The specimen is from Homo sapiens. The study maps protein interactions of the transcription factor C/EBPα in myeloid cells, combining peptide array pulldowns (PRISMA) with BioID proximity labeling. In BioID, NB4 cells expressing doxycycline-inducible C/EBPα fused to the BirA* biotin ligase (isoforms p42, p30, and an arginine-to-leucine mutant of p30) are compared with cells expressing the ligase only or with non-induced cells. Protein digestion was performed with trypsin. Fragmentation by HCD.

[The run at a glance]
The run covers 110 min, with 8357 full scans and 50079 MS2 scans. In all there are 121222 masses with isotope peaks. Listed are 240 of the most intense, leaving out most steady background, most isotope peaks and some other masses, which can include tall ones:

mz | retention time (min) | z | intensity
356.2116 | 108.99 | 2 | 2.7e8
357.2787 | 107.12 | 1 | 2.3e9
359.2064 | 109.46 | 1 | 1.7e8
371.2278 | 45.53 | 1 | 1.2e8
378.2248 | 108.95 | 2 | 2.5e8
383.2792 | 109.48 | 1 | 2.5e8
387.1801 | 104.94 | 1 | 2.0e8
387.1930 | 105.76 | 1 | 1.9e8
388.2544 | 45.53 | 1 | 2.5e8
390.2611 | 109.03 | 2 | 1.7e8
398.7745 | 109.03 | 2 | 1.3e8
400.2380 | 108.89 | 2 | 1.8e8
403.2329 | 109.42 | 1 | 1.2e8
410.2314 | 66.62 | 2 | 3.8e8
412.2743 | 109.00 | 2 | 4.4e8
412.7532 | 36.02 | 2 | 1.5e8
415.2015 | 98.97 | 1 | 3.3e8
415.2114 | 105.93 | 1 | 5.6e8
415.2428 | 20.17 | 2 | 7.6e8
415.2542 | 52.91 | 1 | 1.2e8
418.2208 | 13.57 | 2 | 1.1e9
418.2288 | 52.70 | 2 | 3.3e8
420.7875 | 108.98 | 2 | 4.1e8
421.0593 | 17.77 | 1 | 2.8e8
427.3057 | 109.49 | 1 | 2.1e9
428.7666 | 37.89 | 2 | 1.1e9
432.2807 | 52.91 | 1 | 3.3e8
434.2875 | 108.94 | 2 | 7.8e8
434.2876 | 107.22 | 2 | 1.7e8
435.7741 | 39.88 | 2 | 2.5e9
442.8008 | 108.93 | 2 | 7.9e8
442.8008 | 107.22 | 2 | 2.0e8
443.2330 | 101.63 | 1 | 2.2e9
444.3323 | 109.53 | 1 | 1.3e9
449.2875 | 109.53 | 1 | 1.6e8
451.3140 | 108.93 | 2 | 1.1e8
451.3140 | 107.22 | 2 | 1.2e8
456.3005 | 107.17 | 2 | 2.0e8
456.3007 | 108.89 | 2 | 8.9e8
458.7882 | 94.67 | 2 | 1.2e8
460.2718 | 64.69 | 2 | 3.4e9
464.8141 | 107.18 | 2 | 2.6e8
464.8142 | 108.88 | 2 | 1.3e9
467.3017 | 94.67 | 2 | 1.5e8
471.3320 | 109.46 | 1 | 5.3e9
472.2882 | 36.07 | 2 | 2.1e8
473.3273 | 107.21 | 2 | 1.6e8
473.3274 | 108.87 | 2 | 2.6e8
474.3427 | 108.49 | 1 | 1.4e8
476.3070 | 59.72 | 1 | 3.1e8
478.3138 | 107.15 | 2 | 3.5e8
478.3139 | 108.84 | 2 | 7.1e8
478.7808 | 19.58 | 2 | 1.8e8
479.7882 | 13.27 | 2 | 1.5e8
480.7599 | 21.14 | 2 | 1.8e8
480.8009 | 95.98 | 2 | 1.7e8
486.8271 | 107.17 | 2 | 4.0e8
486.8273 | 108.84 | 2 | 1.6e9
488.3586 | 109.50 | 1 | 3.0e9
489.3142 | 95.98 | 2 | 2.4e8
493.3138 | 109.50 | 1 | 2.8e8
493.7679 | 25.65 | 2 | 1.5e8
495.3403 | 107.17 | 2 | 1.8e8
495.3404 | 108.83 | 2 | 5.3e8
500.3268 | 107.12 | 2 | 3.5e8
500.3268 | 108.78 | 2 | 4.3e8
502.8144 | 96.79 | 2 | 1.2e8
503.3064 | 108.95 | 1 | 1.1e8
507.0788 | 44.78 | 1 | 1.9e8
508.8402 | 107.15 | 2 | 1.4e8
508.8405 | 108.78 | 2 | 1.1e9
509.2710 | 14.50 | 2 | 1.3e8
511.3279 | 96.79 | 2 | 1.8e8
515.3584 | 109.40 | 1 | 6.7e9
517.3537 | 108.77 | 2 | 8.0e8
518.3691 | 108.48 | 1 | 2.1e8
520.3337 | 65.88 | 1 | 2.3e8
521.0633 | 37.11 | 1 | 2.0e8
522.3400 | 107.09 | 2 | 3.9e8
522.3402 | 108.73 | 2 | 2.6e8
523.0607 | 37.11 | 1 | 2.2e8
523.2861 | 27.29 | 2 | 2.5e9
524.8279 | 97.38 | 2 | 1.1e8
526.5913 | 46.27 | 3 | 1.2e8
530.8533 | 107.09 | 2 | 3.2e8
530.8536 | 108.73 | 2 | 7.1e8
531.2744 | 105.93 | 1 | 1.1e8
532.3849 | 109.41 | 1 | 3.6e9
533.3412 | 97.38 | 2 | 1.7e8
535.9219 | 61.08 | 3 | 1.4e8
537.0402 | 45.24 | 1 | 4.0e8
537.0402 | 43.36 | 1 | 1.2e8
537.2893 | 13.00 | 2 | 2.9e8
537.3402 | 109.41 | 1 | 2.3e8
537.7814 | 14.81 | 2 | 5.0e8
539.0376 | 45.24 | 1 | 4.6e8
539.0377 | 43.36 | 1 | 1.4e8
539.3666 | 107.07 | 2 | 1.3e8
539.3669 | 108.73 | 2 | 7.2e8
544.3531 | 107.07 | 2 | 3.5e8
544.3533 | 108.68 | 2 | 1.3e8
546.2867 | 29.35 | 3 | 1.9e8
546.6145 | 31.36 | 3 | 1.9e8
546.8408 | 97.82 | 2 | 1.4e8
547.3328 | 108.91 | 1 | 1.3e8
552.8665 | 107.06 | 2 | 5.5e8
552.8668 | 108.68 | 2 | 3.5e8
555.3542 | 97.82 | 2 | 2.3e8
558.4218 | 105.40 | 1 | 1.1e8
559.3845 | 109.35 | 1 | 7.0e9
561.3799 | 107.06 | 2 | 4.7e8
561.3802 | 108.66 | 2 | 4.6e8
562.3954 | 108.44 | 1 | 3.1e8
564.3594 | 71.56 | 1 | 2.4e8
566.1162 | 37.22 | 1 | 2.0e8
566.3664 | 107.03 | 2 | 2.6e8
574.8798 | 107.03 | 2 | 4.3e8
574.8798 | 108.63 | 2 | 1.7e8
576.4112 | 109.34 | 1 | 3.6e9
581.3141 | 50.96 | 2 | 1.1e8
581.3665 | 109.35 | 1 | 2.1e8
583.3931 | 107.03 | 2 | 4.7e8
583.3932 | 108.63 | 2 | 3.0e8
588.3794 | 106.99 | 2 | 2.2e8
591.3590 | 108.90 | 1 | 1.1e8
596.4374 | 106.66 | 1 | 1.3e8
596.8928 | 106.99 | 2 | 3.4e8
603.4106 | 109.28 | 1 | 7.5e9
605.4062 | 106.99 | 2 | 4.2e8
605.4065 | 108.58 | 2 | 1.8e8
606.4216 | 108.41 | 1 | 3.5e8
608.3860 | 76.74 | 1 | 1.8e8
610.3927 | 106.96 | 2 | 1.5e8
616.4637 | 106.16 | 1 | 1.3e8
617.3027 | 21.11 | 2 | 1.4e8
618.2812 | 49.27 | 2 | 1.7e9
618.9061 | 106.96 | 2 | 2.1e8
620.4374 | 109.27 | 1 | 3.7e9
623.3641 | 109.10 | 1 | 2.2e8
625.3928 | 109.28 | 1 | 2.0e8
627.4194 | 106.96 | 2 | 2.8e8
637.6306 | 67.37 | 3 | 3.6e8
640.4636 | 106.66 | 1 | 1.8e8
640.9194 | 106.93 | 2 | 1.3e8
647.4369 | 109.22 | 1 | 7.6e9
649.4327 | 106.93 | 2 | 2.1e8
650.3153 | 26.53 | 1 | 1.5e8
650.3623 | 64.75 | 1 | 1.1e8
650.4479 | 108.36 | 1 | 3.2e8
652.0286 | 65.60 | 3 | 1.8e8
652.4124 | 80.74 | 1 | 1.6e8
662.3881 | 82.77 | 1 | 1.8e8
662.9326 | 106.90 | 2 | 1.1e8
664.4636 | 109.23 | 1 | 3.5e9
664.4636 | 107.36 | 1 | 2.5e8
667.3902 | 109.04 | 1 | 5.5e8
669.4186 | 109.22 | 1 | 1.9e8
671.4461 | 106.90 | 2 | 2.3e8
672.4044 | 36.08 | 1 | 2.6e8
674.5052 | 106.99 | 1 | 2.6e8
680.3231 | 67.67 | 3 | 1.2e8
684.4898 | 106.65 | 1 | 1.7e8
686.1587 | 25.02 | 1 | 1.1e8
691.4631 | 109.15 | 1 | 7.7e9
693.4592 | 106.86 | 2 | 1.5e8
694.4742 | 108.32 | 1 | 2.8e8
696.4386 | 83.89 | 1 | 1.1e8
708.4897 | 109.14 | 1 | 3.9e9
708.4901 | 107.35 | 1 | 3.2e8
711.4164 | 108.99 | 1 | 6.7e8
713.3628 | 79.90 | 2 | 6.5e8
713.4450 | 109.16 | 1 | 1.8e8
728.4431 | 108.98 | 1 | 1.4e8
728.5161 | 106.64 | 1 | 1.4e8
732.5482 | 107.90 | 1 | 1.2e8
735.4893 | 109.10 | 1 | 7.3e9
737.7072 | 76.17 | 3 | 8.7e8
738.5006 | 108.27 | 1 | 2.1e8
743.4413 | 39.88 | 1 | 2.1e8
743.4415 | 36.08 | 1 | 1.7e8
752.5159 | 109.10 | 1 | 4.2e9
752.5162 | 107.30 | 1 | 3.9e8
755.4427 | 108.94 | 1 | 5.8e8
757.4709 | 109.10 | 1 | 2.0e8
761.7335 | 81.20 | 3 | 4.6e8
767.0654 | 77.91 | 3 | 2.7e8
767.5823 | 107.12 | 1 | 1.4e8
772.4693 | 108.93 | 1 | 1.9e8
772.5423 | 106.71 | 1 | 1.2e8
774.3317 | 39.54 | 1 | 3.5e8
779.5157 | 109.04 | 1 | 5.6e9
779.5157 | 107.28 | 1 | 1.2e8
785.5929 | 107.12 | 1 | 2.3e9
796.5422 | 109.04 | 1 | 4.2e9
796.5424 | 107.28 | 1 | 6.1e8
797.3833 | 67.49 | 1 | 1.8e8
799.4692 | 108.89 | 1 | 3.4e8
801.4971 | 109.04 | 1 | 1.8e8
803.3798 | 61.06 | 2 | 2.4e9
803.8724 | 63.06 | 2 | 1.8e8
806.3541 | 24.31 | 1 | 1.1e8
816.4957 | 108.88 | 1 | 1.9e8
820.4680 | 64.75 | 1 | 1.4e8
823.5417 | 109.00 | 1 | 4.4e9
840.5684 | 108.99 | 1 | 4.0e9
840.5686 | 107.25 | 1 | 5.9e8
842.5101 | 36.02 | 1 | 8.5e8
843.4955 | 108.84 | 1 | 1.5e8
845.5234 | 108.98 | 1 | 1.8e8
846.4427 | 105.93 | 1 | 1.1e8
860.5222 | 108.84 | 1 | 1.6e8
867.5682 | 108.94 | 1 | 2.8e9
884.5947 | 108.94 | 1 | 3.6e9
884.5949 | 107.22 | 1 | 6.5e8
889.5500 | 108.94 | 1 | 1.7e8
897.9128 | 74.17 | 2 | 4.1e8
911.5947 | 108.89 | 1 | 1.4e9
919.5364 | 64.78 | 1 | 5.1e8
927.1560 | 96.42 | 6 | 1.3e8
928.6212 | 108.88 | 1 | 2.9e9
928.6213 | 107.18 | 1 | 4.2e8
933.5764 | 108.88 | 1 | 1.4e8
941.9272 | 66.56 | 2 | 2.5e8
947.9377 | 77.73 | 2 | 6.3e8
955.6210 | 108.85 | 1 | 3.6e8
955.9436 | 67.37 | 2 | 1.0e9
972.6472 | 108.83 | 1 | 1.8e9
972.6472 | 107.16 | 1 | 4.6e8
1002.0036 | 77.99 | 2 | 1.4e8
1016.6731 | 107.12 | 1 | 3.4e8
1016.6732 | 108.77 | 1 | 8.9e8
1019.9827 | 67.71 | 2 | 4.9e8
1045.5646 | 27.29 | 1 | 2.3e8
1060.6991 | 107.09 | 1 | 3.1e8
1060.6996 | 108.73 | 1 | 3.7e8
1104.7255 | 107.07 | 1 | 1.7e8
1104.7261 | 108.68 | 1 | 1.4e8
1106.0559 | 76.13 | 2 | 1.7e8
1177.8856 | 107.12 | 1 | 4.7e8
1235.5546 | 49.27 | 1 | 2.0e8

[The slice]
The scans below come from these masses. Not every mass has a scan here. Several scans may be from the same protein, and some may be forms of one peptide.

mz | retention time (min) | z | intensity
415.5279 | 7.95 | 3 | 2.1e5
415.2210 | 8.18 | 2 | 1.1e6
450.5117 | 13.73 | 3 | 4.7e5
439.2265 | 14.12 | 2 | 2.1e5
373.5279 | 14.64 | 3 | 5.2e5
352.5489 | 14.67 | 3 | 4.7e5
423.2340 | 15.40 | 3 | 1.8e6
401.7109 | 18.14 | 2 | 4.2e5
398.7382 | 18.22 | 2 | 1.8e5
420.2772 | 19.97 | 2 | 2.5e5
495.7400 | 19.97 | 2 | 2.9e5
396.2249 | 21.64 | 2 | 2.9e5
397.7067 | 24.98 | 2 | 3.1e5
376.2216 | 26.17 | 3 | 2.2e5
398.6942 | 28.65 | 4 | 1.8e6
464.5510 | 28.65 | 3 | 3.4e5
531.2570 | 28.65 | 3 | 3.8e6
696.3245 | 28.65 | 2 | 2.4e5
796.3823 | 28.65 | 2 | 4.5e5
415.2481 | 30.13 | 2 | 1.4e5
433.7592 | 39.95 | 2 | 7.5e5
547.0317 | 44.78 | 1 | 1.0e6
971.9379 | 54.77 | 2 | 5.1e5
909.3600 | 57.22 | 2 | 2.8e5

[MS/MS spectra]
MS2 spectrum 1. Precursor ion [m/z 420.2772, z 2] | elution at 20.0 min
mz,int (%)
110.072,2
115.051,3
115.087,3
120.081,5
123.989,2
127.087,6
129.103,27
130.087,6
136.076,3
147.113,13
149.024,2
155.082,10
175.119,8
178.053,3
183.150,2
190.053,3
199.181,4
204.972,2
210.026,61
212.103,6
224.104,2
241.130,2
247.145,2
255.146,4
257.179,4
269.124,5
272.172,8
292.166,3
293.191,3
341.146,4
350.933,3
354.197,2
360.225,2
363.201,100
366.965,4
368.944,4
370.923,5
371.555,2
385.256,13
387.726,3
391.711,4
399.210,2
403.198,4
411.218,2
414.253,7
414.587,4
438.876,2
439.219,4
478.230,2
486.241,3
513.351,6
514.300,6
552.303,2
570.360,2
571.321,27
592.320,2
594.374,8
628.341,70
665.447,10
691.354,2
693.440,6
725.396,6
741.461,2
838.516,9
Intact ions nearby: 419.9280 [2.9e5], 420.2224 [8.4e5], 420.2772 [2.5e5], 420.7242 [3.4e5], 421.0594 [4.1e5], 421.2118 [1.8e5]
Top candidate: RIPIGGVK
How sure: high
Fragment annotation:
mz,ion
129.103,y1-H2O
130.087,y1-NH3
147.113,y1
360.225,y4
570.360,y6
594.374,b6
665.447,a7
693.440,b7

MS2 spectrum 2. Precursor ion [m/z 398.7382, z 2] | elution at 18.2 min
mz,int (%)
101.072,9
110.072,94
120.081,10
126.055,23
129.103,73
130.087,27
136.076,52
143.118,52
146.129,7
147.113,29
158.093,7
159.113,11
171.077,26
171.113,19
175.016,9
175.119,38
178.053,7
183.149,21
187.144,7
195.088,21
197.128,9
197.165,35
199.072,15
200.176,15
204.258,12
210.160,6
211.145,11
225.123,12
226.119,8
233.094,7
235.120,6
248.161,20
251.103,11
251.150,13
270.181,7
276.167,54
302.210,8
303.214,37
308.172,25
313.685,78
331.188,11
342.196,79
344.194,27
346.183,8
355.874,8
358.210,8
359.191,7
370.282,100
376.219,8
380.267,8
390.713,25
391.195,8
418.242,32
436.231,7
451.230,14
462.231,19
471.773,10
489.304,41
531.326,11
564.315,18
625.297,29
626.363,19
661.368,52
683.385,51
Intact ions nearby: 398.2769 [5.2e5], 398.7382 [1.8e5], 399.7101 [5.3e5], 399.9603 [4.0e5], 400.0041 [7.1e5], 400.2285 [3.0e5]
Top candidate: IGHLQTK
How sure: very high
Fragment annotation:
mz,ion
101.072,imm. Q
110.072,imm. H
129.103,y1-H2O
130.087,y1-NH3
143.118,a2
147.113,y1
171.113,b2
248.161,y2
308.172,b3
313.685,y5^2+
342.196,y6^2+
358.210,y3-H2O
359.191,y3-NH3
376.219,y3
436.231,internal GHLQ
489.304,y4
626.363,y5
683.385,y6

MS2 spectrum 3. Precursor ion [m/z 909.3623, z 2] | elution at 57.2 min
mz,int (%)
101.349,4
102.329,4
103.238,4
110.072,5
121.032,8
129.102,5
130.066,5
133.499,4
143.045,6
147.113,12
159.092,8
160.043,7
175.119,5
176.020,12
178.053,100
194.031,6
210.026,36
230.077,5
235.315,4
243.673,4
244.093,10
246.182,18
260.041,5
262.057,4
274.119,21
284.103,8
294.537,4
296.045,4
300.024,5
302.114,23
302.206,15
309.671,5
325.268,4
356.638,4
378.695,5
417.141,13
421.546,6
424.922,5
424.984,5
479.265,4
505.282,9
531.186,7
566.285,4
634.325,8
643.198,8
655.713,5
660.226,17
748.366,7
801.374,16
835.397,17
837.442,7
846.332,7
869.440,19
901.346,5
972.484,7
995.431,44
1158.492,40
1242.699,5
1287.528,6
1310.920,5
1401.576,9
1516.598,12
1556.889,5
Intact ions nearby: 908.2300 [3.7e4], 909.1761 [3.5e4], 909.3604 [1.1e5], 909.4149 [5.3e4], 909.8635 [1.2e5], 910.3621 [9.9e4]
Top candidate: DWDNEYC(cam)SNEC(cam)VVK
How sure: very high
Fragment annotation:
mz,ion
129.102,y1-H2O
147.113,y1
159.092,imm. W
230.077,internal DN
244.093,internal NE
246.182,y2
274.119,a2
284.103,b2-H2O
302.114,b2
417.141,b3
505.282,y4
531.186,b4
634.325,y5
643.198,b5-NH3
660.226,b5
748.366,y6
835.397,y7
995.431,y8
1158.492,y9
1287.528,y10
1401.576,y11
1516.598,y12

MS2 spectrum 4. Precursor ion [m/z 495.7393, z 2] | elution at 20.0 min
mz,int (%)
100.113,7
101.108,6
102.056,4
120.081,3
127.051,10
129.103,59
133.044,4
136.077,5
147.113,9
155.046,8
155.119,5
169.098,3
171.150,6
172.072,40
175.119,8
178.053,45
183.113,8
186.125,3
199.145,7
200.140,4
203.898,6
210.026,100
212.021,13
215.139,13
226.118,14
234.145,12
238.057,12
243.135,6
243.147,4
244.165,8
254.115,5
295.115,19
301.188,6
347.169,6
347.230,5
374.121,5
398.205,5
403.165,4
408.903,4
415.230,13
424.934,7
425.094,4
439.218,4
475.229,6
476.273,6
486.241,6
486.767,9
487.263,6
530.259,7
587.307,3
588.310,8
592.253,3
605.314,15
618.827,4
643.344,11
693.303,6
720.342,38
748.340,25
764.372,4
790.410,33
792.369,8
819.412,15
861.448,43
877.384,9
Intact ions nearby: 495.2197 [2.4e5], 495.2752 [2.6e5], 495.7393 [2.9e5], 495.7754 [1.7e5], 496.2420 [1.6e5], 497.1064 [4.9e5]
Top candidate: GNVDEELSK
How sure: very high
Fragment annotation:
mz,ion
101.108,imm. K
102.056,imm. E
129.103,y1-H2O
147.113,y1
155.046,b2-NH3
172.072,b2
234.145,y2
243.147,a3
254.115,b3-NH3
347.230,y3
374.121,internal DEE
476.273,y4
587.307,y5-H2O
605.314,y5
720.342,y6
819.412,y7

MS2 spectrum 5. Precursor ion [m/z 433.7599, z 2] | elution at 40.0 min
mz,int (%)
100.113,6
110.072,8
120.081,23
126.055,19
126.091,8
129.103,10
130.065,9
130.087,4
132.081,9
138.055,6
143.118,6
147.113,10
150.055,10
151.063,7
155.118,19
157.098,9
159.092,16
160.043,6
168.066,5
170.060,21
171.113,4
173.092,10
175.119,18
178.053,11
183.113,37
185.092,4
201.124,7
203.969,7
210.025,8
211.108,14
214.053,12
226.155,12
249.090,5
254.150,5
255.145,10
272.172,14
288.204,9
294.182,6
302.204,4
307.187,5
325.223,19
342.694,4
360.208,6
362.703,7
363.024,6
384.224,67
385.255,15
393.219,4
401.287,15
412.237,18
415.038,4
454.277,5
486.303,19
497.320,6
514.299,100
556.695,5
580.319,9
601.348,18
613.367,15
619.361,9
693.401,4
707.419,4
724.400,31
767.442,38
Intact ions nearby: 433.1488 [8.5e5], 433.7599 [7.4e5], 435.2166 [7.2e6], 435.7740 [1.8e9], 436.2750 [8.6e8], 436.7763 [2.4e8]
Top candidate: VPPDGLLR
How sure: very high
Fragment annotation:
mz,ion
175.119,y1
288.204,y2
294.182,b3
384.224,y7^2+
401.287,y3
767.442,y7

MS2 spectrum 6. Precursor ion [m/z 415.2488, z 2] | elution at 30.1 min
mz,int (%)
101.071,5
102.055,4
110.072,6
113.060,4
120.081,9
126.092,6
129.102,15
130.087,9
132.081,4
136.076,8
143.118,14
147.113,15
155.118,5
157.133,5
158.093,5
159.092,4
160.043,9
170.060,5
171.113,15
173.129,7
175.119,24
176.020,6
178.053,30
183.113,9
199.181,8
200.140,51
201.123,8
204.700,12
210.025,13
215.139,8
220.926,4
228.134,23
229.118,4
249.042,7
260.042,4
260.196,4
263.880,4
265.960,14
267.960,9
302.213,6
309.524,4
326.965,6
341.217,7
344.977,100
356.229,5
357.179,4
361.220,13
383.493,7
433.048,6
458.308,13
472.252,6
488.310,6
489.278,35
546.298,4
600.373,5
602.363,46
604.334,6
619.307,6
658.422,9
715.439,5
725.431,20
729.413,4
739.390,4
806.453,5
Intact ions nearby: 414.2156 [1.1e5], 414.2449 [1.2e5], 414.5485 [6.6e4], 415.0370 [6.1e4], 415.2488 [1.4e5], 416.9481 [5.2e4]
Top candidate: NLIQSVR
How sure: high
Fragment annotation:
mz,ion
101.071,imm. Q
158.093,y1-NH3
175.119,y1
200.140,a2
228.134,b2
341.217,b3
361.220,y3
472.252,y4-NH3
489.278,y4
602.363,y5

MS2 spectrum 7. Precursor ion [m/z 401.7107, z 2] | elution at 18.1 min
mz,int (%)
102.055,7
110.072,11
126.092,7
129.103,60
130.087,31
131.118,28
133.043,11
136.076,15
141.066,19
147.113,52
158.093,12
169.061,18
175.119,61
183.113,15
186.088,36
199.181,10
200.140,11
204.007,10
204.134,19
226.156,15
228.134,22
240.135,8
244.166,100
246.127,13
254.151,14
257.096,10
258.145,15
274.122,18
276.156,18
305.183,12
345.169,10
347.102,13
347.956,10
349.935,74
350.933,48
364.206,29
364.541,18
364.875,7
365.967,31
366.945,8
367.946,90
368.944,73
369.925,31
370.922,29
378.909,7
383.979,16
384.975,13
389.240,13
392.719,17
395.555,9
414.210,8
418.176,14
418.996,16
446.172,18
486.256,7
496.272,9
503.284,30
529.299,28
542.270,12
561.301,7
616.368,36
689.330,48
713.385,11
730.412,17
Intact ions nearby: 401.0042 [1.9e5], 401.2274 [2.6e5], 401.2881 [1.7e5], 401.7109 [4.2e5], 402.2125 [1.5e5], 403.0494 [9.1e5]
Top candidate: LC(cam)EGVPK
How sure: high
Fragment annotation:
mz,ion
102.055,imm. E
129.103,y1-H2O
130.087,y1-NH3
133.043,imm. C(cam)
147.113,y1
226.156,y2-H2O
244.166,y2
246.127,a2
254.151,internal GVP
274.122,b2
345.169,y6^2+
347.102,internal C(cam)EG
446.172,internal C(cam)EGV
529.299,y5
689.330,y6

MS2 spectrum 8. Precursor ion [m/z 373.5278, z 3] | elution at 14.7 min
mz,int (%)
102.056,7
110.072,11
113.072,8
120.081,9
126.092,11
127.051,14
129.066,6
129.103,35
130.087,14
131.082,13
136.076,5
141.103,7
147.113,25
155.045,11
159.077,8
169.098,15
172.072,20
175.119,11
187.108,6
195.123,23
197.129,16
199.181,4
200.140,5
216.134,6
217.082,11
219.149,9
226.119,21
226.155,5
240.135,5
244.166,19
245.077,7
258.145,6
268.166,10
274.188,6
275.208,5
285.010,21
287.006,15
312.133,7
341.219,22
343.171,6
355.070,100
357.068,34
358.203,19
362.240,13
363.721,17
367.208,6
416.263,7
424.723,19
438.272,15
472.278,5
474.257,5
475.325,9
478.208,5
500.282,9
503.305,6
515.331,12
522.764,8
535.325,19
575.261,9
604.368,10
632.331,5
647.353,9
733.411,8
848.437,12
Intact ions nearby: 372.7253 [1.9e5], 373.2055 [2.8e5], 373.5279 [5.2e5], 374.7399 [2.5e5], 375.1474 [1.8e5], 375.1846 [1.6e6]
Relative to scan 4, the neutral mass is about 128.10 Da heavier. Shared peaks include that scan's b2 and y1. Moved by the same mass: that scan's y2 to 362.240 (y3 here), y3 to 475.325 (y4 here), y4 to 604.368 (y5 here), y5 to 733.411 (y6 here), y6 to 848.437 (y7 here).
Top candidate: GNVDEELSKK
How sure: very high
Fragment annotation:
mz,ion
102.056,imm. E
129.103,y1-H2O
130.087,y1-NH3
147.113,y1
155.045,b2-NH3
172.072,b2
275.208,y2
358.203,y6-H2O^2+
362.240,y3
367.208,y6^2+
424.723,y7^2+
474.257,y8^2+
475.325,y4
522.764,y9-NH3^2+
604.368,y5
733.411,y6
848.437,y7

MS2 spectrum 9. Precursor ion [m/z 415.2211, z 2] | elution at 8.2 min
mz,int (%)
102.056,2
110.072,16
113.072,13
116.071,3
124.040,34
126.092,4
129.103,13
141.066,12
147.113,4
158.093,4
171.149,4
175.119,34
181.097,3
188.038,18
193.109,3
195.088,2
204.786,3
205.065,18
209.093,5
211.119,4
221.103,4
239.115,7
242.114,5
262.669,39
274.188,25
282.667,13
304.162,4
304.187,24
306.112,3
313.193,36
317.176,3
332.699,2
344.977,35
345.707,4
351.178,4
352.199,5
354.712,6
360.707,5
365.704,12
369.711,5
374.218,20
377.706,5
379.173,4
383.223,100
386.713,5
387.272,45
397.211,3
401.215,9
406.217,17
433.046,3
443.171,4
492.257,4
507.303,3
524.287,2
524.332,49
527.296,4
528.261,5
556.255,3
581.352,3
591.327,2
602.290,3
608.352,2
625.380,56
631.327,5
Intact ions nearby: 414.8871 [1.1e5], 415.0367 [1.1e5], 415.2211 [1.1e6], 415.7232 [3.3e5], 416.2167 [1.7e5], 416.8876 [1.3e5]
Top candidate: GM(ox)THIVR
How sure: very high
Fragment annotation:
mz,ion
110.072,imm. H
141.066,b2-CH4SO
158.093,y1-NH3
175.119,y1
205.065,b2
211.119,internal TH-CO
221.103,internal TH-H2O
239.115,internal TH
242.114,b3-CH4SO
262.669,y4^2+
274.188,y2
304.187,y5-H2O^2+
306.112,b3
313.193,y5^2+
352.199,internal THI
354.712,y6-CH4SO^2+
377.706,y6-H2O^2+
379.173,b4-CH4SO
383.223,prec-CH4SO^2+
386.713,y6^2+
387.272,y3
406.217,prec-H2O^2+
443.171,b4
492.257,b5-CH4SO
507.303,y4-NH3
524.332,y4
528.261,a5
556.255,b5
591.327,b6-CH4SO
608.352,y5-NH3
625.380,y5

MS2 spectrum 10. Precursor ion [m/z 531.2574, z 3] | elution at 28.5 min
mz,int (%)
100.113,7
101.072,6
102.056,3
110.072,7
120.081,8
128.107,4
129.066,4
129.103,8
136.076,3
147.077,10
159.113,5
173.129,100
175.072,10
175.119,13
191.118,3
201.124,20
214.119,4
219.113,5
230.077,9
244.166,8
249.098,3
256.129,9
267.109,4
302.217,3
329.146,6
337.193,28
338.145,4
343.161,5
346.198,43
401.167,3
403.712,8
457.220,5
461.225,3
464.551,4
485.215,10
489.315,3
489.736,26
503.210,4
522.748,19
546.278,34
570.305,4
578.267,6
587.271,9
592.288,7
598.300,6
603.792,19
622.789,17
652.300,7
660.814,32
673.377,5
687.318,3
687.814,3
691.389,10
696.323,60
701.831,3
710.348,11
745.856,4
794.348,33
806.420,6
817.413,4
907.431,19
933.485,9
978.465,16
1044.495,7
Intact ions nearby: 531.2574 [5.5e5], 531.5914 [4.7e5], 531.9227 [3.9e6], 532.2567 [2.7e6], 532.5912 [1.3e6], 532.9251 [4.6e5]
Top candidate: TVFAEHISDEC(cam)KR
How sure: very high
Fragment annotation:
mz,ion
102.056,imm. E
110.072,imm. H
120.081,imm. F
173.129,a2
175.119,y1
191.118,internal FA-CO
201.124,b2
219.113,internal FA
249.098,internal EH-H2O
267.109,internal EH
338.145,internal AEH
464.551,y11^3+
485.215,internal FAEH
522.748,y8^2+
578.267,y9-H2O^2+
587.271,y9^2+
592.288,y4
622.789,y10^2+
687.318,y11-H2O^2+
687.814,y11-NH3^2+
696.323,y11^2+
745.856,y12^2+
794.348,y6
907.431,y7
1044.495,y8

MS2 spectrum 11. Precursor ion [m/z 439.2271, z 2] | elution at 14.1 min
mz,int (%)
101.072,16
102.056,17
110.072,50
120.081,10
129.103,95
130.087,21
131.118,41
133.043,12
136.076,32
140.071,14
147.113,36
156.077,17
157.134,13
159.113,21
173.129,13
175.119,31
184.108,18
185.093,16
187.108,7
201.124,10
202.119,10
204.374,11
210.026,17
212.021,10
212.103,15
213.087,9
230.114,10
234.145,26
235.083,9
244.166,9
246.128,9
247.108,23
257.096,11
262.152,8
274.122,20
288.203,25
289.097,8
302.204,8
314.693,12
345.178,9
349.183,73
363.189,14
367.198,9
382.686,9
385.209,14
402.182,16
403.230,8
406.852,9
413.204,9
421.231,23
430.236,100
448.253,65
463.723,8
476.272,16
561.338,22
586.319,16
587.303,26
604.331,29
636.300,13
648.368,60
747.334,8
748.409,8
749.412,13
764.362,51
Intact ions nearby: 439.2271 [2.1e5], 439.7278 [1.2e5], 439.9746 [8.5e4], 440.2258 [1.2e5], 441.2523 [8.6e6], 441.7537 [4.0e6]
Top candidate: LC(cam)QIESK
How sure: very high
Fragment annotation:
mz,ion
101.072,imm. Q
102.056,imm. E
129.103,y1-H2O
130.087,y1-NH3
133.043,imm. C(cam)
147.113,y1
234.145,y2
246.128,a2
274.122,b2
345.178,y3-H2O
363.189,y3
382.686,y6^2+
402.182,b3
476.272,y4
586.319,y5-H2O
587.303,y5-NH3
604.331,y5
747.334,y6-NH3
764.362,y6

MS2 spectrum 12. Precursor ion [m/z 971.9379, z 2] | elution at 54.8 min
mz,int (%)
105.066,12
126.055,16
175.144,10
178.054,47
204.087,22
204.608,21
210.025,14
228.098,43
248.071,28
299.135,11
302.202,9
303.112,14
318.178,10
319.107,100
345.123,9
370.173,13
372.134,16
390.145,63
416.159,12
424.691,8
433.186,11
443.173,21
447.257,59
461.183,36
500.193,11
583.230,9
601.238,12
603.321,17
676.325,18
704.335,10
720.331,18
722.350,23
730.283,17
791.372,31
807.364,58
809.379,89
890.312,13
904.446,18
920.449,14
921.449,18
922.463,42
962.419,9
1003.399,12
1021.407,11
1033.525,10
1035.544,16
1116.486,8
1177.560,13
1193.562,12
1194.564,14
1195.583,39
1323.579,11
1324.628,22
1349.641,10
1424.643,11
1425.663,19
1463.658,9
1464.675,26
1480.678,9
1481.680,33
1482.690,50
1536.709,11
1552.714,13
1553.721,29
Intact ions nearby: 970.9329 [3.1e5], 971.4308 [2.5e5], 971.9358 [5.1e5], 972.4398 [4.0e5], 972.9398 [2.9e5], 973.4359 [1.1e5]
Top candidate: M(ox)AGAGGGNDIQWC(cam)FSQVK at M+1
How sure: very low
Fragment annotation:
mz,ion
433.186,a6
443.173,b6-H2O
461.183,b6
500.193,b7-H2O
704.335,y11-NH3^2+
962.419,prec-H2O^2+
1177.560,y9-H2O
1195.583,y9
1424.643,y11
1463.658,y12-H2O
1464.675,y12-NH3
1481.680,y12
1482.690,y12 iso1

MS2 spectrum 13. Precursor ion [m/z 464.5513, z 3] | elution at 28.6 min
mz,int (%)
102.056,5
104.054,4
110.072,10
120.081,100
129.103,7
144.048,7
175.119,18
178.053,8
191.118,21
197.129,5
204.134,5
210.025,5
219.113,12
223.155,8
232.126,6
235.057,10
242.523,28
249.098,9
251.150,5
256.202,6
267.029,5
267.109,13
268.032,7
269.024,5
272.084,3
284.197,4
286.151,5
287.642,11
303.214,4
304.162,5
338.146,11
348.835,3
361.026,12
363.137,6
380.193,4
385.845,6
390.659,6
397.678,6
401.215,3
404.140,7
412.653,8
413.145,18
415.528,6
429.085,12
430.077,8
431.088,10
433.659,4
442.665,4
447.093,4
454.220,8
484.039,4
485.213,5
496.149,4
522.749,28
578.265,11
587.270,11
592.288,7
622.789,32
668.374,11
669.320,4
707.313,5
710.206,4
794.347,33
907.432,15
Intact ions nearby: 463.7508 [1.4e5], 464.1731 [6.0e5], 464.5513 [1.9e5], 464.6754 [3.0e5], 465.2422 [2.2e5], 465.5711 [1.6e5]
Compared with scan 10, the neutral mass is about 200.12 Da lighter. The two peak together, so the shorter may have broken off the longer in the ion source. The peaks in common include that scan's y1, y4, y6, y7, y8^2+, y9^2+ and y10^2+.
Top candidate: FAEHISDEC(cam)KR
How sure: very high
Fragment annotation:
mz,ion
102.056,imm. E
110.072,imm. H
120.081,imm. F
175.119,y1
191.118,a2
219.113,b2
223.155,internal HI-CO
232.126,y3^2+
249.098,internal EH-H2O
251.150,internal HI
267.109,internal EH
287.642,y4-H2O^2+
303.214,y2
338.146,internal AEH
348.835,y8^3+
380.193,internal EHI
397.678,y6^2+
415.528,y10^3+
454.220,y7^2+
485.213,b4
522.749,y8^2+
578.265,y9-H2O^2+
587.270,y9^2+
592.288,y4
622.789,y10^2+
707.313,y5
794.347,y6
907.432,y7

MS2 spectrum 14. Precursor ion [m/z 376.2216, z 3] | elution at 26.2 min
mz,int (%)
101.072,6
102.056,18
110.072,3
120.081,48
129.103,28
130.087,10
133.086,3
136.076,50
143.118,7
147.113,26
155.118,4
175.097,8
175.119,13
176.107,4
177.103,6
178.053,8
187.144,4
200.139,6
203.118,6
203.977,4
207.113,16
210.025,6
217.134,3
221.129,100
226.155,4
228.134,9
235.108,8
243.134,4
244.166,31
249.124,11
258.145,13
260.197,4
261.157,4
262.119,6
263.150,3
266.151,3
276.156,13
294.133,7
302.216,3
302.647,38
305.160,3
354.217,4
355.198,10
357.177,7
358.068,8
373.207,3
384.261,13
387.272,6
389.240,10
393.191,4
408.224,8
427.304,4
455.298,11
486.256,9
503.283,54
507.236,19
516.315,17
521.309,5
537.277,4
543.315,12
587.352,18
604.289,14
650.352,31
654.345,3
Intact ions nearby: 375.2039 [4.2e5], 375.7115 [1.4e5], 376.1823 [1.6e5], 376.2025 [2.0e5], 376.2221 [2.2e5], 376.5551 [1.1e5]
Top candidate: KLAAAEGLEPK
How sure: high
Fragment annotation:
mz,ion
102.056,imm. E
129.103,y1-H2O
130.087,y1-NH3
147.113,y1
226.155,y2-H2O
244.166,y2
355.198,y3-H2O
373.207,y3
384.261,b4
427.304,a5
455.298,b5
543.315,y5
654.345,y6-H2O

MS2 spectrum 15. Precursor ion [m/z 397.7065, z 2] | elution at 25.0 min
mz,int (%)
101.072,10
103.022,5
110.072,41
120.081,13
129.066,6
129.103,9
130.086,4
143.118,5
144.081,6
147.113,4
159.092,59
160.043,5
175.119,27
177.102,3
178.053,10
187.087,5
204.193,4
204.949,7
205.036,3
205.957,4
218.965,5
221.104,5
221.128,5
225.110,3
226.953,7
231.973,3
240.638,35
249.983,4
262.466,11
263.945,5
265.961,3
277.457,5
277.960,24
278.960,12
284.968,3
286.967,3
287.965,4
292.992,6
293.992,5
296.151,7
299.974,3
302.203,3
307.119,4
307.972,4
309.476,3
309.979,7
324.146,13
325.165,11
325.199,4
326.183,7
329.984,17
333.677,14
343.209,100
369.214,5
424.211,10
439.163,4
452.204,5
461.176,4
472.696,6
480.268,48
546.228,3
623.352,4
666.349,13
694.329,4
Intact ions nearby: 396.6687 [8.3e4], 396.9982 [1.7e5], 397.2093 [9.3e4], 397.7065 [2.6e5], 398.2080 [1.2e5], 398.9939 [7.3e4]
Top candidate: GAWHPAR
How sure: high
Fragment annotation:
mz,ion
101.072,a2
110.072,imm. H
129.066,b2
159.092,imm. W
175.119,y1
240.638,y4^2+
296.151,internal WH-CO
324.146,internal WH
325.165,y5-NH3^2+
325.199,y3-H2O
326.183,y3-NH3
333.677,y5^2+
343.209,y3
424.211,a4
452.204,b4
480.268,y4
666.349,y5

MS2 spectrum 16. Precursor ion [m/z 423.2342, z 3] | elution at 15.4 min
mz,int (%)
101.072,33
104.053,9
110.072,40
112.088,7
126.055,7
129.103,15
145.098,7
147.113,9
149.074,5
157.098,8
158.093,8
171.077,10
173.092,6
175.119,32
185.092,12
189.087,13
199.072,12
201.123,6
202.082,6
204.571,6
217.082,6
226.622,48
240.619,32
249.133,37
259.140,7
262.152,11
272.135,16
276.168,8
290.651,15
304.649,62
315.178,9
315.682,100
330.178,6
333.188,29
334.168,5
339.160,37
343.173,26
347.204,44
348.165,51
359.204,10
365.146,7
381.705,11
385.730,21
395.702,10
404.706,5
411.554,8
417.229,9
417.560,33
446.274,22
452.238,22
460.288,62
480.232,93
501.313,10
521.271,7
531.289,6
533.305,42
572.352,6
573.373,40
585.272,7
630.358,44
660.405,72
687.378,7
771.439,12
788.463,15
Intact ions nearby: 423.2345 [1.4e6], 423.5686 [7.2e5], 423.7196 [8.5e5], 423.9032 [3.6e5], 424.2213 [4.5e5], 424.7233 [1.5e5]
Top candidate: RDAHQSLLATR
How sure: very high
Fragment annotation:
mz,ion
101.072,imm. Q
110.072,imm. H
112.088,imm. R-NH3
145.098,internal AT-CO
158.093,y1-NH3
173.092,internal AT
175.119,y1
201.123,internal SL
240.619,b4^2+
259.140,y2-NH3
272.135,b2
276.168,y2
304.649,b5^2+
315.178,a3
330.178,y3-NH3
339.160,b6-H2O^2+
343.173,b3
347.204,y3
348.165,b6^2+
385.730,y7-H2O^2+
395.702,b7-H2O^2+
404.706,b7^2+
417.229,prec-H2O^3+
417.560,prec-NH3^3+
452.238,a4
460.288,y4
480.232,b4
573.373,y5
660.405,y6
771.439,y7-NH3
788.463,y7

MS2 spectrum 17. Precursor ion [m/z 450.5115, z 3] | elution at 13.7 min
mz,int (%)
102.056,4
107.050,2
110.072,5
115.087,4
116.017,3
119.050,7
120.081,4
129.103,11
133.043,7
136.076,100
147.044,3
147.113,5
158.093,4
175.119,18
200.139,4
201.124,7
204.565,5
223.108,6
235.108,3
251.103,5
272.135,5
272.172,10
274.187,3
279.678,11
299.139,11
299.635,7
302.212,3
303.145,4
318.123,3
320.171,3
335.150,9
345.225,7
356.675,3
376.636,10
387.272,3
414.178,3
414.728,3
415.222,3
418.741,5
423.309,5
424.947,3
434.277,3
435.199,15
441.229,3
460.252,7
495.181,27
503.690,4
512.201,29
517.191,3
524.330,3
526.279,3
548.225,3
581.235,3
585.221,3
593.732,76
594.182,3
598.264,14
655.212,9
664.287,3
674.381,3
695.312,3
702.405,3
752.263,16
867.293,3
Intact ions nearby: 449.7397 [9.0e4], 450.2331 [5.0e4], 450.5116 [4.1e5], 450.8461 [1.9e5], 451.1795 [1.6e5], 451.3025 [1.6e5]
Top candidate: YYRDPC(cam)C(cam)C(cam)R
How sure: very high
Fragment annotation:
mz,ion
133.043,imm. C(cam)
136.076,imm. Y
158.093,y1-NH3
175.119,y1
272.135,internal RD
299.139,a2
299.635,b4^2+
318.123,y2-NH3
320.171,internal YR
335.150,y2
376.636,y5^2+
435.199,internal YRD
495.181,y3
503.690,y7-NH3^2+
512.201,y7^2+
581.235,b4-NH3
585.221,y8-NH3^2+
593.732,y8^2+
598.264,b4
655.212,y4
695.312,b5
752.263,y5
867.293,y6

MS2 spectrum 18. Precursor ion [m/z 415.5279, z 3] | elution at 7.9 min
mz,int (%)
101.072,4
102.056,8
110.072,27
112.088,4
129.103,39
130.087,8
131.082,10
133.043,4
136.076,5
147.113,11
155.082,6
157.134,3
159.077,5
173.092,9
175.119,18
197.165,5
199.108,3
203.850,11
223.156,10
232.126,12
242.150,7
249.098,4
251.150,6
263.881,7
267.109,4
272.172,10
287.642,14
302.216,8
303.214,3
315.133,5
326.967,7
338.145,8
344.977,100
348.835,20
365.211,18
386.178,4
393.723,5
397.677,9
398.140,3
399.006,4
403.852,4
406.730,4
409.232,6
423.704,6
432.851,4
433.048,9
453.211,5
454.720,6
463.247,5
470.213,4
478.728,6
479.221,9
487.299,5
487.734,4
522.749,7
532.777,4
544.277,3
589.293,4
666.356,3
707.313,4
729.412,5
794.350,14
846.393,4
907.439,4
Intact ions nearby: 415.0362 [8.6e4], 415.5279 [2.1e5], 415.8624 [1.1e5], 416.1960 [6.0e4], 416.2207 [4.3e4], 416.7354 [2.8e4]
Relative to scan 13, this peptide measures about 147.07 Da lighter. Recurring here: scan 13's y2, y3^2+, y5, y6, y6^2+, y7, y8^2+ and y8^3+. Moved by the same mass: scan 13's b4 to 338.145 (b3 here).
Top candidate: AEHISDEC(cam)KR
How sure: very high
Fragment annotation:
mz,ion
102.056,imm. E
110.072,imm. H
112.088,imm. R-NH3
133.043,imm. C(cam)
173.092,a2
175.119,y1
232.126,y3^2+
287.642,y4-H2O^2+
303.214,y2
338.145,b3
348.835,y8^3+
397.677,y6^2+
453.211,internal HISD
463.247,y3
522.749,y8^2+
707.313,y5
794.350,y6
907.439,y7

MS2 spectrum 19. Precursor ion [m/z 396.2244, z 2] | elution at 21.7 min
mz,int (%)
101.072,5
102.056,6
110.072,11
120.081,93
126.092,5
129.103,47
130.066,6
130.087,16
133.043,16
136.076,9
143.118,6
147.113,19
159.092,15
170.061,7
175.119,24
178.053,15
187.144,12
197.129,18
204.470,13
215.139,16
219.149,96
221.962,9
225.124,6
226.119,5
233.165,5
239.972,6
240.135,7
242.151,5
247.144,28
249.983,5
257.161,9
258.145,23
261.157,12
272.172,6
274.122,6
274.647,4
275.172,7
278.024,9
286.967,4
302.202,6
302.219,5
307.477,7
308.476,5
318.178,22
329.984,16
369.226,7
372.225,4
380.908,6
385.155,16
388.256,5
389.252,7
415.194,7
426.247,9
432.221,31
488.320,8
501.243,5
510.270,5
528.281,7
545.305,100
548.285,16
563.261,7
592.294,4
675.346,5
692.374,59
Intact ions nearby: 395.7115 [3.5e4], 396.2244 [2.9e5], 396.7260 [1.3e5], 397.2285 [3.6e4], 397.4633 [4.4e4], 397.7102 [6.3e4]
Top candidate: VFLNGNK
How sure: very high
Fragment annotation:
mz,ion
120.081,imm. F
129.103,y1-H2O
130.087,y1-NH3
147.113,y1
219.149,a2
247.144,b2
261.157,y2
318.178,y3
415.194,y4-NH3
432.221,y4
528.281,y5-NH3
545.305,y5
675.346,y6-NH3
692.374,y6

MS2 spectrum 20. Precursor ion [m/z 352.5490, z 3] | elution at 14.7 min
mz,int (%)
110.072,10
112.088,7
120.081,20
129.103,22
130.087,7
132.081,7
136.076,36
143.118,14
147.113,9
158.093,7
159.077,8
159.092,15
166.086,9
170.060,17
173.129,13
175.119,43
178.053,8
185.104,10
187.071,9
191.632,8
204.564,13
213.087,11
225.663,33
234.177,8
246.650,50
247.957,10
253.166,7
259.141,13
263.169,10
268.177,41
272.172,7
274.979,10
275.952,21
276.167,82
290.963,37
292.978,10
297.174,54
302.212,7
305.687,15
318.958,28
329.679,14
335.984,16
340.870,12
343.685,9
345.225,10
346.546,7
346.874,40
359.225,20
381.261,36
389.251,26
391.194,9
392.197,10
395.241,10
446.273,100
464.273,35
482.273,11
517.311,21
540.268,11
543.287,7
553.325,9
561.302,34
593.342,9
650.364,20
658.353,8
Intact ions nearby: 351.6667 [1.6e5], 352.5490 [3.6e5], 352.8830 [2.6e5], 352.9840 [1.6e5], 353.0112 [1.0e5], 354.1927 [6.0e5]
Top candidate: KRLPDGLTR
How sure: very high
Fragment annotation:
mz,ion
112.088,imm. R-NH3
158.093,y1-NH3
175.119,y1
213.087,internal PD
259.141,y2-NH3
268.177,b2-NH3
276.167,y2
297.174,b5-NH3^2+
305.687,b5^2+
329.679,y6^2+
346.546,prec-H2O^3+
346.874,prec-NH3^3+
381.261,b3-NH3
389.251,y3
446.273,y4
464.273,y8^2+
482.273,internal RLPD
543.287,y5-H2O
561.302,y5
593.342,b5-NH3
650.364,b6-NH3
658.353,y6

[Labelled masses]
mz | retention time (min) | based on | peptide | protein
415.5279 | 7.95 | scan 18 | AEHISDEC(cam)KR | RPL3
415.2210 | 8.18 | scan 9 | GM(ox)THIVR | RPL3
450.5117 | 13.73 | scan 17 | YYRDPC(cam)C(cam)C(cam)R | -
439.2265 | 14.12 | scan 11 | LC(cam)QIESK | TBC1D2B
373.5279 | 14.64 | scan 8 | GNVDEELSKK | PPP1R2
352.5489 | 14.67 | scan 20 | KRLPDGLTR | MCM5
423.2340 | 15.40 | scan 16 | RDAHQSLLATR | PC
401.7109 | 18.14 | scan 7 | LC(cam)EGVPK | TBC1D2B
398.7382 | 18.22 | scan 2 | IGHLQTK | IDH3B
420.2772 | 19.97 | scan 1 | RIPIGGVK | RBBP6
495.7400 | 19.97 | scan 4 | GNVDEELSK | PPP1R2
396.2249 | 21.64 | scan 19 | VFLNGNK | TOP2A
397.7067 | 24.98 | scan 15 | GAWHPAR | RPL3 (or a close relative)
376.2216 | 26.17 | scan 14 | KLAAAEGLEPK | PPP1R2 (or a close relative)
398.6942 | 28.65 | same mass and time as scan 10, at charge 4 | TVFAEHISDEC(cam)KR | RPL3
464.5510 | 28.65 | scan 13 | FAEHISDEC(cam)KR | RPL3
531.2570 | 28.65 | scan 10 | TVFAEHISDEC(cam)KR | RPL3
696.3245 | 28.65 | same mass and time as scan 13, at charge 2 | FAEHISDEC(cam)KR | RPL3
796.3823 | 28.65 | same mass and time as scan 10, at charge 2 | TVFAEHISDEC(cam)KR | RPL3
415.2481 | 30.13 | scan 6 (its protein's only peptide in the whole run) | NLIQSVR | SAP30 (rests on one peptide)
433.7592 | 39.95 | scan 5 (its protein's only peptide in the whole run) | VPPDGLLR | KDM2B (rests on one peptide)
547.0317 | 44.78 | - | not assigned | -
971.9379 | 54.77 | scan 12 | M(ox)AGAGGGNDIQWC(cam)FSQVK at M+1 (only a guess) | PPP2R2A, if the peptide is right
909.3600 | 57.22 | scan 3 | DWDNEYC(cam)SNEC(cam)VVK | TOX4

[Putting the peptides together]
- Scans 4, 8 and 14: 3 peptides of Protein phosphatase inhibitor 2 (PPP1R2, P41236). These scans cover residues 34-43 and 103-113 of its 205 residues. 1 of the peptides could also come from a close relative.
- Scans 7 and 11: 2 peptides of TBC1 domain family member 2B (TBC1D2B, Q9UPU7). These scans cover residues 386-392 and 535-541 of its 963 residues.
- Scans 9, 10, 13, 15 and 18: 5 peptides of Large ribosomal subunit protein uL3 (RPL3, P39023). These scans cover residues 52-58, 104-116 and 255-261 of its 403 residues. 1 of the peptides could also come from a close relative.